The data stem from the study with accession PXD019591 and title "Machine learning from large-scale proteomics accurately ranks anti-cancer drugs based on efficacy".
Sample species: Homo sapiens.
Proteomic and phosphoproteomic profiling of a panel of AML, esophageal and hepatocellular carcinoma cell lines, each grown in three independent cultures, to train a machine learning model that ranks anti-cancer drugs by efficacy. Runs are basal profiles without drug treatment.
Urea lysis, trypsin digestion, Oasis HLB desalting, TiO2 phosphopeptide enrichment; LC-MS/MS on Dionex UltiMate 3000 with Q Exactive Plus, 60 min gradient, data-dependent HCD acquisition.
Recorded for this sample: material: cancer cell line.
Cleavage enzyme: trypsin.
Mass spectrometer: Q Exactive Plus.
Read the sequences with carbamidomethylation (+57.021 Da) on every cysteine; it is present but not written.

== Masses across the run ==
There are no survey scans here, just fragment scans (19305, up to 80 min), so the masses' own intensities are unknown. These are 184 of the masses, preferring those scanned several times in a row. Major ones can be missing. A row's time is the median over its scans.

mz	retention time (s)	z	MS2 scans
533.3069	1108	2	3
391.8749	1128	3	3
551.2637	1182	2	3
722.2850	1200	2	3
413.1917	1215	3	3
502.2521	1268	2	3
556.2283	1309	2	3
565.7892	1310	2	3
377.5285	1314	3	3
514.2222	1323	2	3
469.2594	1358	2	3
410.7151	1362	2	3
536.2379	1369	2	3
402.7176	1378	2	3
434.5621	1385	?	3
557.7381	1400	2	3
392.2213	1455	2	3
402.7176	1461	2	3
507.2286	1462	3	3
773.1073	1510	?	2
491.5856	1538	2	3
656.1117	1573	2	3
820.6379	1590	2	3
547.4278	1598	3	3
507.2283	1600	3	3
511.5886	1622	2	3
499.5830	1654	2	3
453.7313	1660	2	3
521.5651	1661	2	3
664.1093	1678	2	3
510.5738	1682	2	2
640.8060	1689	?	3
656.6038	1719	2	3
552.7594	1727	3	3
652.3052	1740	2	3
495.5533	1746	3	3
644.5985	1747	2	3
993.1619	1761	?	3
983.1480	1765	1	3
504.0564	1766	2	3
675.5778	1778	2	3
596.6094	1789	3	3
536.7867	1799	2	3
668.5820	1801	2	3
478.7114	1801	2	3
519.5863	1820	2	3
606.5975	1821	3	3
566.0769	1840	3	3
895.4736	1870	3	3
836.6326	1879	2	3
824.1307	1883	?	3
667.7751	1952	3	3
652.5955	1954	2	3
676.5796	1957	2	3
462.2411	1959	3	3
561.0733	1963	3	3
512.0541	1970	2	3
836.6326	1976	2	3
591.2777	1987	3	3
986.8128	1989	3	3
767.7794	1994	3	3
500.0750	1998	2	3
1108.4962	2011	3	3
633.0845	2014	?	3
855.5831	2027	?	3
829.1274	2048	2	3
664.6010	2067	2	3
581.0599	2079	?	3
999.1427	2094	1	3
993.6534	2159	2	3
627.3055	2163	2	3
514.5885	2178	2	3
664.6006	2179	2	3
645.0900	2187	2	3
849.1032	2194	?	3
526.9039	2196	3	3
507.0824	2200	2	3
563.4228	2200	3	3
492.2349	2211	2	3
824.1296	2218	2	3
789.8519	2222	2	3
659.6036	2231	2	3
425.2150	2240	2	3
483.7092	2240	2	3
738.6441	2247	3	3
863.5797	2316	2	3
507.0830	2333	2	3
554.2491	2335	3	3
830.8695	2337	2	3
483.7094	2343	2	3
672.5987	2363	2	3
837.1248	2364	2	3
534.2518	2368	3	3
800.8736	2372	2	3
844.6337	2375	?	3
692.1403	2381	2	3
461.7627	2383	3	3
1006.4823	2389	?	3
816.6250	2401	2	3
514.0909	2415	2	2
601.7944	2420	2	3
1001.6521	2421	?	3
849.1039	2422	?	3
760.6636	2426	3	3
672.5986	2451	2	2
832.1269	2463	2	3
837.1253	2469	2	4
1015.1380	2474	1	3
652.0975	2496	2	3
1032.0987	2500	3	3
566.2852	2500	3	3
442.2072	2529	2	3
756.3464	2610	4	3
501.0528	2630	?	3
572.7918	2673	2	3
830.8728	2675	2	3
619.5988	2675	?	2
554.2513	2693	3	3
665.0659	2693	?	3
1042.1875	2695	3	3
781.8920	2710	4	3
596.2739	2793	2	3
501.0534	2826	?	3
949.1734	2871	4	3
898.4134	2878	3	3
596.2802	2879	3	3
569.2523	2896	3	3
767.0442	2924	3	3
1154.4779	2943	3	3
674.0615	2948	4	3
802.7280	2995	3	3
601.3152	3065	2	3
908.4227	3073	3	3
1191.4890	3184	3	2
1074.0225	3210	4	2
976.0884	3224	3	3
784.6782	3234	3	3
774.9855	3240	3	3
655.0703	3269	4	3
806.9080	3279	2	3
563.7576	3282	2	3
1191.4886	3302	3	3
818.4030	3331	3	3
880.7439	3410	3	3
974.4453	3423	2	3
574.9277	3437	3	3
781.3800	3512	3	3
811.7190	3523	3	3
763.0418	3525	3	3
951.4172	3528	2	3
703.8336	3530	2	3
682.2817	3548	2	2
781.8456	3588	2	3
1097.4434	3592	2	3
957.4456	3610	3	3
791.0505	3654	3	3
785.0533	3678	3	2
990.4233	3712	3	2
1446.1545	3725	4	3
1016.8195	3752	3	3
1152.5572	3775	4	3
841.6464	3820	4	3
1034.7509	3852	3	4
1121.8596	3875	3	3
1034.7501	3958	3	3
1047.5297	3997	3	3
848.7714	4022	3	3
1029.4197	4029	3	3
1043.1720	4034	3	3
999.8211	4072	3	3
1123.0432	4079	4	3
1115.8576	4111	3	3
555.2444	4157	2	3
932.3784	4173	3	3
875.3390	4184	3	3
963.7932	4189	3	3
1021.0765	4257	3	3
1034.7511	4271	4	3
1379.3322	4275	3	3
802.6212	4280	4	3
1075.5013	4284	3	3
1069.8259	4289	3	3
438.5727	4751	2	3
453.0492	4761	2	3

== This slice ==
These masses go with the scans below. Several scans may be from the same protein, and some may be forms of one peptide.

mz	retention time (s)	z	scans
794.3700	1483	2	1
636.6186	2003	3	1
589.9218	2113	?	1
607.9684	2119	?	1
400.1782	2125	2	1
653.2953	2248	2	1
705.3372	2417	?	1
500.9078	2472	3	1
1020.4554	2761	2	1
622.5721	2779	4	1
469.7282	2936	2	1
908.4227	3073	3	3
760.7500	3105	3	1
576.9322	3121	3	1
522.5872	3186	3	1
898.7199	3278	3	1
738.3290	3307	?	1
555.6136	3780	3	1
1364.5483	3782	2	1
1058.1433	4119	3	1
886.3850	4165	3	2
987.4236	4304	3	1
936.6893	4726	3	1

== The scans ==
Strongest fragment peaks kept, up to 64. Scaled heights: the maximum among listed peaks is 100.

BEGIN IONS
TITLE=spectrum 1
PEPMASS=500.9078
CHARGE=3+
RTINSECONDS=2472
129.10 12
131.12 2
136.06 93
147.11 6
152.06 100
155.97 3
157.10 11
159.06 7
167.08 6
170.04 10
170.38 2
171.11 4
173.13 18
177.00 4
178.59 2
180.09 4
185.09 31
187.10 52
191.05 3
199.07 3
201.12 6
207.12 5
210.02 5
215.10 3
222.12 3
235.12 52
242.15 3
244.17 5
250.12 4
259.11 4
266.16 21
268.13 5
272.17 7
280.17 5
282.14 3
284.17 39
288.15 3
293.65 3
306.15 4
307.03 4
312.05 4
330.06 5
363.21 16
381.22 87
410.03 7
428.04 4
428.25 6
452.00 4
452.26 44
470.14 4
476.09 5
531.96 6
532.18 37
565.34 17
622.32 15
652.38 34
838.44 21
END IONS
Proposed sequence: SPS[Phospho]PTLGESLAPHK, 0.60; alternatively S[Phospho]PSPTLGESLAPHK, 0.35; alternatively SPSPT[Phospho]LGESLAPHK, 0.05
Same sequence; the site is what is uncertain.
Source protein: Pleckstrin homology-like domain family B member 1 (PHLDB1, Q86UU1)
Peak annotations, taking the likeliest candidate:
mz,ion
129.10,y1-H2O
147.11,y1
157.10,a2
167.08,b2-H2O
185.09,b2
266.16,y2-H2O
284.17,y2
306.15,APH internal
363.21,y3-H2O
381.22,y3
452.26,y4
532.18,b5-H2O
565.34,y5
622.32,b7-H3PO4
652.38,y6
838.44,y8

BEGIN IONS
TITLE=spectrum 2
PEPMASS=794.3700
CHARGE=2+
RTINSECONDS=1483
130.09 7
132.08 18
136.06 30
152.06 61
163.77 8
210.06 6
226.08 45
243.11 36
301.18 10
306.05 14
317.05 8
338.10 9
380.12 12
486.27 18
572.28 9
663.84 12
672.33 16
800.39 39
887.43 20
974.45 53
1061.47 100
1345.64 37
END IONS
Proposed sequence: NQGGGLSSSGAGEGQGPK, 0.90
Source protein: Bifunctional glutamate/proline--tRNA ligase (EPRS1, P07814)
Peak annotations:
mz,ion
130.09,y1-NH3
226.08,b2-NH3
243.11,b2
301.18,y3
486.27,y5
672.33,y7
800.39,y9
887.43,y10
974.45,y11
1061.47,y12
1345.64,y16

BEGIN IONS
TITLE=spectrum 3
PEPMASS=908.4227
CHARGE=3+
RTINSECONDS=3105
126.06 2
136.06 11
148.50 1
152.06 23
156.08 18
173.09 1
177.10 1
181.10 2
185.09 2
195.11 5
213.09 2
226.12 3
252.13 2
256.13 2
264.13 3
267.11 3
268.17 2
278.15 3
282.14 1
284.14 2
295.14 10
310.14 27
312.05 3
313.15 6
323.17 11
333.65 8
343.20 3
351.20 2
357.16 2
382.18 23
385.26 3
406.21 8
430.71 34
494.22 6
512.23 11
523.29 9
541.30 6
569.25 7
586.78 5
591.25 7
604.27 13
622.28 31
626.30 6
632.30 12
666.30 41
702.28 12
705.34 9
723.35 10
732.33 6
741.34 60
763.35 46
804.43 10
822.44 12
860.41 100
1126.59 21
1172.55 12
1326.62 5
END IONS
Proposed sequence: ATLGPTPTT[Phospho]PPQPPDPSQPPPGPMQH, 0.75; alternatively ATLGPTPT[Phospho]TPPQPPDPSQPPPGPMQH, 0.20
Same sequence; the site is what is uncertain.
Source protein: E3 ubiquitin-protein ligase PPP1R11 (PPP1R11, O60927)
Peak annotations, taking the likeliest candidate:
mz,ion
156.08,y1
173.09,b2
185.09,PS internal
195.11,PP internal
213.09,PD internal
226.12,PQ internal
252.13,PPG internal
256.13,GPT internal
267.11,y2-NH3
268.17,b3-H2O
284.14,y2
295.14,PSQ-H2O internal
310.14,PPD internal
313.15,PSQ internal
323.17,PPQ internal
333.65,y6 2+
357.16,PMQ internal
382.18,y7 2+
430.71,y8 2+
494.22,PPDPS internal
512.23,y4
523.29,b6-H2O
541.30,b6
569.25,y5
586.78,y11 2+
622.28,PPDPSQ internal
632.30,PPQPPD internal
666.30,y6
702.28,PTT[Phospho]PPQ internal
732.33,y14-H2O 2+
741.34,y14 2+
763.35,y7
822.44,b9-H3PO4
860.41,y8
1172.55,y11
1326.62,y25 2+

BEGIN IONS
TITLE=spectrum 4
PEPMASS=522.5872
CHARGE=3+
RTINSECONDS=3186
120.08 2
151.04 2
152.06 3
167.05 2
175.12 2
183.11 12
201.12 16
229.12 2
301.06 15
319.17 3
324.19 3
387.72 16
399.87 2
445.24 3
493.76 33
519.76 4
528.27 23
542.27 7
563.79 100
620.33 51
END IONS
Proposed sequence: EVLAS[Phospho]PDRLWGSR, 0.99
Source protein: 182 kDa tankyrase-1-binding protein (TNKS1BP1, Q9C0C2)
Peak annotations:
mz,ion
175.12,y1
201.12,a2
229.12,b2
319.17,y3
324.19,b3-H2O
387.72,y6 2+
445.24,y7 2+
493.76,y8 2+
528.27,y9-H3PO4 2+
563.79,y10-H3PO4 2+
620.33,y11-H3PO4 2+

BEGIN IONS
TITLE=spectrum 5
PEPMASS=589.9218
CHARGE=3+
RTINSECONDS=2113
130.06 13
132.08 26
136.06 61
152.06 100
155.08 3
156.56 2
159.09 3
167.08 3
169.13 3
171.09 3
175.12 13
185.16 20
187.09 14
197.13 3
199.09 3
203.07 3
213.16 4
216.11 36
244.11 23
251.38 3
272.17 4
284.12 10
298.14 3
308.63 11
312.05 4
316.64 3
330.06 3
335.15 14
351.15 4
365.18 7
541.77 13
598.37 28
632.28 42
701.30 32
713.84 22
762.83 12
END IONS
Proposed sequence: GWSQEGPVKS[Phospho]PAECR, 0.90
Source protein: 182 kDa tankyrase-1-binding protein (TNKS1BP1, Q9C0C2)
Peak annotations:
mz,ion
159.09,immonium W
175.12,y1
216.11,a2
244.11,b2
284.12,EGP internal
298.14,PAE internal
316.64,y5 2+
335.15,y2
351.15,y6-H3PO4 2+
541.77,y10-H3PO4 2+
632.28,y5
701.30,y6-H3PO4
713.84,y13-H3PO4 2+
762.83,y13 2+

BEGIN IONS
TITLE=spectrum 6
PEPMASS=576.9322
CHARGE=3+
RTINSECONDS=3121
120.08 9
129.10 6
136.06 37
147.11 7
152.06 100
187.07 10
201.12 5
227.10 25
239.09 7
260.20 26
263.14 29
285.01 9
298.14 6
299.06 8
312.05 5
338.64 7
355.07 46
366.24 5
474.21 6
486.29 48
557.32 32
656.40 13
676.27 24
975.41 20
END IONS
Proposed sequence: [Acetyl]-AS[Phospho]PGHSDLGEVAPEIK, 0.80; alternatively [Acetyl]-ASPGHS[Phospho]DLGEVAPEIK, 0.05
Same sequence; the site is what is uncertain.
Source protein: Isoform 2 of Up-regulator of cell proliferation (URGCP, Q8TCY9-2)
Peak annotations, taking the likeliest candidate:
mz,ion
129.10,y1-H2O
147.11,y1
260.20,y2
298.14,APE internal
338.64,b7-H3PO4 2+
474.21,b5-H3PO4
486.29,y4
557.32,y5
656.40,y6
676.27,b7-H3PO4
975.41,b10-H3PO4

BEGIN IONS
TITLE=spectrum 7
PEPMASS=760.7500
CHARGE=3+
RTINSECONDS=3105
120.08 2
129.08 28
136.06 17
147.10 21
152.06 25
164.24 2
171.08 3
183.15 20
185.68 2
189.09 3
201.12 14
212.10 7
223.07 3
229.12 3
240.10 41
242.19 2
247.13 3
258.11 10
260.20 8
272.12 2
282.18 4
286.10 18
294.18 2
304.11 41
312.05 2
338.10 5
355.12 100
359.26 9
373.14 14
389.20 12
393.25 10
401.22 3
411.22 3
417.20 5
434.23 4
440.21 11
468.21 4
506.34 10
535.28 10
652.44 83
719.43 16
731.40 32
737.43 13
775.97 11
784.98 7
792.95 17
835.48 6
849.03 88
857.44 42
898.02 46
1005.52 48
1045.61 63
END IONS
Proposed sequence: EQDLPLAEAVRPKT[Phospho]PPVVIK, 0.90
Source protein: Synapse-associated protein 1 (SYAP1, Q96A49)
Peak annotations:
mz,ion
201.12,DL-CO internal
229.12,DL internal
240.10,b2-H2O
242.19,y2-H2O
258.11,b2
260.20,y2
272.12,AEA internal
282.18,PLA internal
294.18,PPV internal
355.12,b3-H2O
359.26,y3
373.14,b3
393.25,PPVV internal
411.22,PLAE internal
468.21,b4-H2O
506.34,PPVVI internal
652.44,y6
792.95,y14 2+
849.03,y16-H3PO4 2+
898.02,y16 2+

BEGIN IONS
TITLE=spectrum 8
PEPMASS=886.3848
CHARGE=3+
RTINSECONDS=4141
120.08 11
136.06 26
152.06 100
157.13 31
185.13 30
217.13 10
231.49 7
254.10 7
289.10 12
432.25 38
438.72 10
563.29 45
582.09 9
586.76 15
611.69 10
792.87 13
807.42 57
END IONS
Proposed sequence: ALEYSNGIFDCQSPTS[Phospho]PFMGSLR, 0.85
Source protein: Liprin-beta-1 (PPFIBP1, Q86W92)
Peak annotations:
mz,ion
120.08,immonium F
157.13,a2
185.13,b2
289.10,CQ internal
432.25,y4
438.72,y8-H3PO4 2+
563.29,y5
586.76,y10 2+
807.42,y7

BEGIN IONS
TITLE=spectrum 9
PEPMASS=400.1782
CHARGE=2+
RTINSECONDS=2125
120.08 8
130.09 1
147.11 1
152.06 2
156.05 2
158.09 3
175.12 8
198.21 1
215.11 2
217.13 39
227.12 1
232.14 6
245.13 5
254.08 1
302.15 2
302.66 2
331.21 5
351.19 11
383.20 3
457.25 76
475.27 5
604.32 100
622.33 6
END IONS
Proposed sequence: PFGS[Phospho]VGR, 0.99
Source protein: Centrosomal protein of 170 kDa protein B (CEP170B, Q9Y4F5)
Peak annotations:
mz,ion
120.08,immonium F
158.09,y1-NH3
175.12,y1
215.11,y2-NH3
217.13,a2
227.12,b2-H2O
232.14,y2
245.13,b2
302.15,b3
302.66,y6-H3PO4 2+
331.21,y3
351.19,p-H3PO4 2+
457.25,y5-H3PO4
604.32,y6-H3PO4

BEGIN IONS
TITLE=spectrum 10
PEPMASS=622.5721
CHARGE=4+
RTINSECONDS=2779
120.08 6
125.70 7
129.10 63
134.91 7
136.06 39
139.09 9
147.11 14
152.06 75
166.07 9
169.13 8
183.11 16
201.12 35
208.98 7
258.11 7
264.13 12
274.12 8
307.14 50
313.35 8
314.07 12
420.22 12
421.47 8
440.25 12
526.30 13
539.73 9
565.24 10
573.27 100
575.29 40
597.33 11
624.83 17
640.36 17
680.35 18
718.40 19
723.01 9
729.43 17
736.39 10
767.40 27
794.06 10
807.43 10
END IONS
Proposed sequence: EVSKPVGGAEGVEVPRS[Phospho]PVLLCK, 0.90
Source protein: Actin filament-associated protein 1-like 1 (AFAP1L1, Q8TED9)
Peak annotations:
mz,ion
129.10,y1-H2O
147.11,y1
201.12,a2
258.11,GAE internal
307.14,y2
420.22,y3
526.30,y9-H3PO4 2+
575.29,y9 2+
624.83,y10 2+
640.36,b6
680.35,b7-NH3
718.40,y13-H3PO4 2+
729.43,y6
736.39,b8-H2O
767.40,y13 2+
807.43,b9-H2O

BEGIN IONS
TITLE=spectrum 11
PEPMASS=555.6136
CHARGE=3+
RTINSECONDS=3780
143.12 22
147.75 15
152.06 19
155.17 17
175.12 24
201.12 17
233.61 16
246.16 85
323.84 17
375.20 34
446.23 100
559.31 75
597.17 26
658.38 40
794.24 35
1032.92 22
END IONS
Proposed sequence: GLLTDS[Phospho]PAATVLAEAR, 0.75; alternatively GLLT[Phospho]DSPAATVLAEAR, 0.10
Same sequence; the site is what is uncertain.
Source protein: Pleckstrin homology-like domain family B member 1 (PHLDB1, Q86UU1)
Peak annotations, taking the likeliest candidate:
mz,ion
143.12,a2
175.12,y1
201.12,TV internal
246.16,y2
375.20,y3
446.23,y4
559.31,y5
658.38,y6

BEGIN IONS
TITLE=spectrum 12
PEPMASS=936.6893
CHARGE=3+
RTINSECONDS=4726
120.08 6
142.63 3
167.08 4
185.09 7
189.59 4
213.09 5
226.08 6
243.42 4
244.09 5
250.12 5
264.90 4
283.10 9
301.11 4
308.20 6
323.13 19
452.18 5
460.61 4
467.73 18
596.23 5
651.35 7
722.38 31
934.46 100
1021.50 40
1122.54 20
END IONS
Proposed sequence: [Gln->pyro-Glu]-QPNEGSS[Phospho]S[Phospho]QEEEGPSTSPDAESLFR, 0.25; alternatively [Gln->pyro-Glu]-QPNEGSS[Phospho]SQEEEGPS[Phospho]TSPDAESLFR, 0.20; alternatively [Gln->pyro-Glu]-QPNEGSSS[Phospho]QEEEGPS[Phospho]TSPDAESLFR, 0.20; alternatively [Gln->pyro-Glu]-QPNEGS[Phospho]SS[Phospho]QEEEGPSTSPDAESLFR, 0.05
Same sequence; the site is what is uncertain.
Source protein: Melanoma-associated antigen 4 (MAGEA4, P43358), if the peptide is right
Peak annotations, taking the likeliest candidate:
mz,ion
120.08,immonium F
167.08,PS-H2O internal
185.09,PS internal
213.09,PD internal
226.08,NE-H2O internal
244.09,NE internal
283.10,NEG-H2O internal
301.11,NEG internal
323.13,b3
452.18,b4
467.73,y8 2+
596.23,b6
651.35,y5
722.38,y6
934.46,y8
1021.50,y9
1122.54,y10

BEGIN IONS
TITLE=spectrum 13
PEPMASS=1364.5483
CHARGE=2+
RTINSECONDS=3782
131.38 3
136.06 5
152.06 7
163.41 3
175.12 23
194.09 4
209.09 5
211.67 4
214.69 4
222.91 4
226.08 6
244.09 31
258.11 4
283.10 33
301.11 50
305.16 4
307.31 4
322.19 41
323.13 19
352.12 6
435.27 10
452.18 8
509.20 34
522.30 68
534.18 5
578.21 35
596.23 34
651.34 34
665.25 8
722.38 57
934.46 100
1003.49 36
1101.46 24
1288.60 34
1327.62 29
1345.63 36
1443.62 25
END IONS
Proposed sequence: [Gln->pyro-Glu]-QPNEGSSSQEEEGPSTS[Phospho]PDAESLFR, 0.98
Source protein: Melanoma-associated antigen 4 (MAGEA4, P43358)
Peak annotations:
mz,ion
175.12,y1
209.09,b2
226.08,NE-H2O internal
244.09,NE internal
258.11,QE internal
283.10,NEG-H2O internal
301.11,NEG internal
305.16,y2-NH3
322.19,y2
323.13,b3
435.27,y3
452.18,b4
509.20,b5
522.30,y4
578.21,b6-H2O
596.23,b6
651.34,y5
665.25,b7-H2O
722.38,y6
934.46,y8
1003.49,y9-H3PO4
1101.46,y9
1288.60,y12-H3PO4
1345.63,y13-H3PO4
1443.62,y13

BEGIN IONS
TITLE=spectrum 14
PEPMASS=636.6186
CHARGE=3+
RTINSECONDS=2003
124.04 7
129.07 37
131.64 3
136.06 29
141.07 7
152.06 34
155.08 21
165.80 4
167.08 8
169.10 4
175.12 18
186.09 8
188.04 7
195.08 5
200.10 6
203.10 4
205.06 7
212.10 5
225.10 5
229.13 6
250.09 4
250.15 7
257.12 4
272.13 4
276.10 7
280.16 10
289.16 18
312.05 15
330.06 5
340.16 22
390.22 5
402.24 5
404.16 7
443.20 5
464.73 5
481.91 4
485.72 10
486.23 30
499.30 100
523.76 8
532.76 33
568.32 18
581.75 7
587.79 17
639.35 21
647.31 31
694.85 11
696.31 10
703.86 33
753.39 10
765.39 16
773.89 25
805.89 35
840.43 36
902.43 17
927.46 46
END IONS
Proposed sequence: AGAGM[Oxidation]ITQHSSNAS[Phospho]PINR, 0.99
Source protein: SAFB-like transcription modulator (SLTM, Q9NWH9)
Peak annotations:
mz,ion
129.07,b2
175.12,y1
186.09,NA internal
200.10,b3
205.06,GM[Oxidation] internal
225.10,HS internal
229.13,a4
250.15,y4 2+
257.12,b4
272.13,y2-NH3
276.10,AGM[Oxidation] internal
289.16,y2
340.16,b5-CH4SO
402.24,y3
404.16,b5
485.72,b10 2+
499.30,y4
532.76,y10-H3PO4 2+
568.32,y5-H3PO4
581.75,y10 2+
639.35,y6-H3PO4
647.31,y12-H3PO4 2+
696.31,y12 2+
703.86,y13-H3PO4 2+
753.39,y7-H3PO4
805.89,y15-H3PO4 2+
840.43,y8-H3PO4
927.46,y9-H3PO4

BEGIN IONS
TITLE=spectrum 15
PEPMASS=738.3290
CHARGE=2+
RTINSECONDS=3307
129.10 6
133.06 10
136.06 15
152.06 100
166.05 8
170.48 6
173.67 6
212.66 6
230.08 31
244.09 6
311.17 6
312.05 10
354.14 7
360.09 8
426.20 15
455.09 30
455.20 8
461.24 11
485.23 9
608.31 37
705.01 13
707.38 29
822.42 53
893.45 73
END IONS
Proposed sequence: GTSGS[Phospho]LADVFANTR, 0.45; alternatively GTS[Phospho]GSLADVFANTR, 0.25; alternatively GT[Phospho]SGSLADVFANTR, 0.20
Same sequence; the site is what is uncertain.
Source protein: Disco-interacting protein 2 homolog B (DIP2B, Q9P265)
Peak annotations, taking the likeliest candidate:
mz,ion
461.24,y4
485.23,b6-H3PO4
608.31,y5
707.38,y6
893.45,y8

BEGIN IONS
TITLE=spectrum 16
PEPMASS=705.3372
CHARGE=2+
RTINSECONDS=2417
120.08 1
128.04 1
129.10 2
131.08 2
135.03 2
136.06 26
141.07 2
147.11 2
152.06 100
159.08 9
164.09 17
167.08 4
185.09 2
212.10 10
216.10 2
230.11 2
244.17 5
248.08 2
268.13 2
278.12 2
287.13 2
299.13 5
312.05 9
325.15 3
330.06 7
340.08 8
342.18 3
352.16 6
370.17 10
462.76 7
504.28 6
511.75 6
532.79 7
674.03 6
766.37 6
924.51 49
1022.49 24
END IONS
Proposed sequence: ASAGTPSLSAGVS[Phospho]PK, 0.65; alternatively ASAGTPS[Phospho]LSAGVSPK, 0.10; alternatively ASAGTPSLS[Phospho]AGVSPK, 0.10
Same sequence; the site is what is uncertain.
Source protein: Histone-lysine N-methyltransferase, H3 lysine-79 specific (DOT1L, Q8TEK3)
Peak annotations, taking the likeliest candidate:
mz,ion
129.10,y1-H2O
131.08,a2
141.07,b2-H2O
147.11,y1
159.08,b2
212.10,b3-H2O
216.10,SAG internal
230.11,b3
244.17,y2
287.13,b4
370.17,b5-H2O
462.76,y10-H3PO4 2+
511.75,y10 2+
924.51,y10-H3PO4
1022.49,y10

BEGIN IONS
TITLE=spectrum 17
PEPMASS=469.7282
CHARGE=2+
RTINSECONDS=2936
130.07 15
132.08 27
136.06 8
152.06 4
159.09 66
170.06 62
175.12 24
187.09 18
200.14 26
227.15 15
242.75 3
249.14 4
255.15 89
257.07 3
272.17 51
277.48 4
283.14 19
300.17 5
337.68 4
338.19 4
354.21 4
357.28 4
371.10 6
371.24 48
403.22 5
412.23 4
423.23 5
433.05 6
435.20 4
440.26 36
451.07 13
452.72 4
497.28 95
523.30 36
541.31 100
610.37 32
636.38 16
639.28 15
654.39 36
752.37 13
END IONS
Proposed sequence: WLTS[Phospho]PVR, 0.98
Source protein: Triple functional domain protein (TRIO, O75962) (or a close relative)
Peak annotations:
mz,ion
159.09,immonium W
175.12,y1
272.17,a2
300.17,b2
354.21,y3-NH3
371.24,y3
440.26,y4-H3PO4
541.31,y5-H3PO4
639.28,y5
654.39,y6-H3PO4
752.37,y6

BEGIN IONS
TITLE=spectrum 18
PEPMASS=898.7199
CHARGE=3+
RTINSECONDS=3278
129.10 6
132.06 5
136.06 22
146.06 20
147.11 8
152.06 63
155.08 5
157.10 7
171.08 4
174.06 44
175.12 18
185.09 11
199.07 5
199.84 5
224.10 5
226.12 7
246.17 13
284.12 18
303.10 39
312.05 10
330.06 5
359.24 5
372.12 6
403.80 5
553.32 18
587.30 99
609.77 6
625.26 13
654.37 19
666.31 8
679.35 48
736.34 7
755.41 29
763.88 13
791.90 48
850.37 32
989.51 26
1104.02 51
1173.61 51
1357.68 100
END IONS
Proposed sequence: [Acetyl]-MESPGESGAGS[Phospho]PGAPSPSSFTTGHLAR, 0.65; alternatively [Acetyl]-MESPGES[Phospho]GAGSPGAPSPSSFTTGHLAR, 0.20
Same sequence; the site is what is uncertain.
Source protein: Ras and Rab interactor 1 (RIN1, Q13671)
Peak annotations, taking the likeliest candidate:
mz,ion
146.06,a1
155.08,PG internal
157.10,SP-CO internal
174.06,b1
175.12,y1
185.09,SP internal
226.12,PGA internal
284.12,PGE internal
303.10,b2
359.24,y3
372.12,b3-H2O
553.32,y5
587.30,y11 2+
654.37,y6
679.35,y13 2+
755.41,y7
791.90,y16 2+
989.51,y9
1104.02,y24-H3PO4 2+
1173.61,y11
1357.68,y13

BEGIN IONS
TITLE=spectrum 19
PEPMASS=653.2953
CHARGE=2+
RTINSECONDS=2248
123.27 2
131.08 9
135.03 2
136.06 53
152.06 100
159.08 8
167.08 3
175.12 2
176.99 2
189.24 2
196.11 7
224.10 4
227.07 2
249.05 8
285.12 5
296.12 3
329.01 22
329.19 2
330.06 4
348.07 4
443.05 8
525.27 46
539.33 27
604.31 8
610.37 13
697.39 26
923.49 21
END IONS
Proposed sequence: SAGS[Phospho]PESAPLGPR, 0.99
Source protein: Telomerase-binding protein EST1A (SMG6, Q86US8)
Peak annotations:
mz,ion
131.08,a2
159.08,b2
175.12,y1
285.12,b4-H3PO4
329.19,y3
525.27,y11-H3PO4 2+
539.33,y5
604.31,p-H3PO4 2+
610.37,y6
697.39,y7
923.49,y9

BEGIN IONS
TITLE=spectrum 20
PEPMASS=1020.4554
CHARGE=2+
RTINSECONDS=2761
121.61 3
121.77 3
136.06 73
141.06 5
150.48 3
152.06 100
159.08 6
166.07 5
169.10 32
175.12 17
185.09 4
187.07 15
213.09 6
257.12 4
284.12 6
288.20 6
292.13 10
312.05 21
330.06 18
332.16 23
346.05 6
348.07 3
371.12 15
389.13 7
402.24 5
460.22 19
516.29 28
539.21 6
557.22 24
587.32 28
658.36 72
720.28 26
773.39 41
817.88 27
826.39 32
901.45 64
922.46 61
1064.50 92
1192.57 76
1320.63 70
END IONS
Proposed sequence: GESDPAYQQYQDAANNLR, 0.99
Source protein: Protein disulfide-isomerase A4 (PDIA4, P13667)
Peak annotations:
mz,ion
159.08,a2
169.10,PA internal
175.12,y1
185.09,DP-CO internal
187.07,b2
213.09,DP internal
257.12,QQ internal
284.12,DPA internal
288.20,y2
292.13,YQ internal
332.16,PAY internal
371.12,b4-H2O
389.13,b4
402.24,y3
460.22,PAYQ internal
516.29,y4
539.21,b6-H2O
557.22,b6
587.32,y5
658.36,y6
720.28,b7
773.39,y7
817.88,y14-NH3 2+
826.39,y14 2+
901.45,y8
1064.50,y9
1192.57,y10
1320.63,y11

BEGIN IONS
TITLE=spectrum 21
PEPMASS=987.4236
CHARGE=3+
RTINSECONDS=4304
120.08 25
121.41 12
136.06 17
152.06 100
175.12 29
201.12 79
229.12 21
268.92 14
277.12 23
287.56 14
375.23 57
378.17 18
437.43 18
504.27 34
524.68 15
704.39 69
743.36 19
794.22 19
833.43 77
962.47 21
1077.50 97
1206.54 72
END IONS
Proposed sequence: DLFETGLEDENNS[Phospho]PLEDEESLESIR, 0.85
Source protein: Claspin (CLSPN, Q9HAW4)
Peak annotations:
mz,ion
120.08,immonium F
175.12,y1
201.12,a2
229.12,b2
277.12,FE internal
375.23,y3
378.17,FET internal
504.27,y4
704.39,y6
743.36,y13-H3PO4 2+
833.43,y7
962.47,y8
1077.50,y9
1206.54,y10

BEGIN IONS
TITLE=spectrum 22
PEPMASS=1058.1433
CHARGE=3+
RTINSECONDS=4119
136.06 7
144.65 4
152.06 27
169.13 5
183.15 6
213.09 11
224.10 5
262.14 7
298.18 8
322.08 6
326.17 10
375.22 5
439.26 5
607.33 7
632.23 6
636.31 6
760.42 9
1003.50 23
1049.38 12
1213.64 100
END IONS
Proposed sequence: S[Phospho]AT[Phospho]PVNCEQPDILVSSTPINEGQTVLDK, 0.70; alternatively SAT[Phospho]PVNCEQPDILVS[Phospho]STPINEGQTVLDK, 0.05
Same sequence; the site is what is uncertain.
Source protein: TATA element modulatory factor (TMF1, P82094), if the peptide is right
Peak annotations, taking the likeliest candidate:
mz,ion
213.09,PD internal
262.14,y2
322.08,b3-H3PO4
326.17,PDI internal
375.22,y3
439.26,PDIL internal
607.33,y11 2+
760.42,y7
1003.50,y9
1049.38,b9-H3PO4
1213.64,y11

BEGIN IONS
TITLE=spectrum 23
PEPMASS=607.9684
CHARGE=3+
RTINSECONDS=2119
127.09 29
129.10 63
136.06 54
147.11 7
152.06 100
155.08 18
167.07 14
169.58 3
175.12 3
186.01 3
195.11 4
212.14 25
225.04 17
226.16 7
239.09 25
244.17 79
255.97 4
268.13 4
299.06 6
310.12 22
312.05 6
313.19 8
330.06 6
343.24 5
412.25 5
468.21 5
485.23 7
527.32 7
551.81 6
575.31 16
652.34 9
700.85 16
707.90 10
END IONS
Proposed sequence: KT[Phospho]PSKPPAQLS[Phospho]PSVPK, 0.85
Source protein: DNA repair protein XRCC1 (XRCC1, P18887)
Peak annotations:
mz,ion
129.10,y1-H2O
147.11,y1
212.14,b2-H3PO4
226.16,y2-H2O
244.17,y2
310.12,b2
313.19,PSK internal
343.24,y3
412.25,y4-H2O
527.32,y5
551.81,y11-H3PO4 2+
575.31,p-H3PO4 3+
707.90,y14-H3PO4 2+

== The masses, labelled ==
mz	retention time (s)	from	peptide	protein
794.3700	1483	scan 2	NQGGGLSSSGAGEGQGPK	EPRS1
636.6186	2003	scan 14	AGAGM[Oxidation]ITQHSSNAS[Phospho]PINR	SLTM
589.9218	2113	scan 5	GWSQEGPVKS[Phospho]PAECR	TNKS1BP1
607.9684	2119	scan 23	KT[Phospho]PSKPPAQLS[Phospho]PSVPK	XRCC1
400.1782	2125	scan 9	PFGS[Phospho]VGR	CEP170B
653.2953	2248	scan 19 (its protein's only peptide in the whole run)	SAGS[Phospho]PESAPLGPR	SMG6 (rests on one peptide)
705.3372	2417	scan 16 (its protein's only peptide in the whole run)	ASAGTPSLSAGVS[Phospho]PK (site uncertain)	DOT1L (rests on one peptide)
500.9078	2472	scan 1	SPS[Phospho]PTLGESLAPHK (site uncertain)	PHLDB1
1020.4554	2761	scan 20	GESDPAYQQYQDAANNLR	PDIA4
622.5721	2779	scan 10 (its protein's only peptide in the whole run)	EVSKPVGGAEGVEVPRS[Phospho]PVLLCK	AFAP1L1 (rests on one peptide)
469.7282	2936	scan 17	WLTS[Phospho]PVR	TRIO (or a close relative)
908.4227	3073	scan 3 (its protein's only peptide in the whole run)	ATLGPTPTT[Phospho]PPQPPDPSQPPPGPMQH (site uncertain)	PPP1R11 (rests on one peptide)
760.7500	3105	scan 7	EQDLPLAEAVRPKT[Phospho]PPVVIK	SYAP1
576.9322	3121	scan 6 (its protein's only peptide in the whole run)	[Acetyl]-AS[Phospho]PGHSDLGEVAPEIK (site uncertain)	URGCP (rests on one peptide)
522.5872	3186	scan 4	EVLAS[Phospho]PDRLWGSR	TNKS1BP1
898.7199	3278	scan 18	[Acetyl]-MESPGESGAGS[Phospho]PGAPSPSSFTTGHLAR (site uncertain)	RIN1
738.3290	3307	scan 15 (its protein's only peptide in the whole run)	GTSGS[Phospho]LADVFANTR (site uncertain)	DIP2B (rests on one peptide)
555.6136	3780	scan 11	GLLTDS[Phospho]PAATVLAEAR (site uncertain)	PHLDB1
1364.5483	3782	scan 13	[Gln->pyro-Glu]-QPNEGSSSQEEEGPSTS[Phospho]PDAESLFR	MAGEA4
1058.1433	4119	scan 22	S[Phospho]AT[Phospho]PVNCEQPDILVSSTPINEGQTVLDK (uncertain)	TMF1, if the peptide is right
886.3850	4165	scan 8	ALEYSNGIFDCQSPTS[Phospho]PFMGSLR	PPFIBP1
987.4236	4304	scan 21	DLFETGLEDENNS[Phospho]PLEDEESLESIR	CLSPN
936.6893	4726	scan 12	[Gln->pyro-Glu]-QPNEGSS[Phospho]S[Phospho]QEEEGPSTSPDAESLFR (only a guess)	MAGEA4, if the peptide is right

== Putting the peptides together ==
- Scans 1 and 11: 2 peptides of Pleckstrin homology-like domain family B member 1 (PHLDB1, Q86UU1). These scans cover residues 329-344 and 518-531 of its 1377 residues.
- Scans 4 and 5: 2 peptides of 182 kDa tankyrase-1-binding protein (TNKS1BP1, Q9C0C2). These scans cover residues 174-186 and 219-233 of its 1729 residues.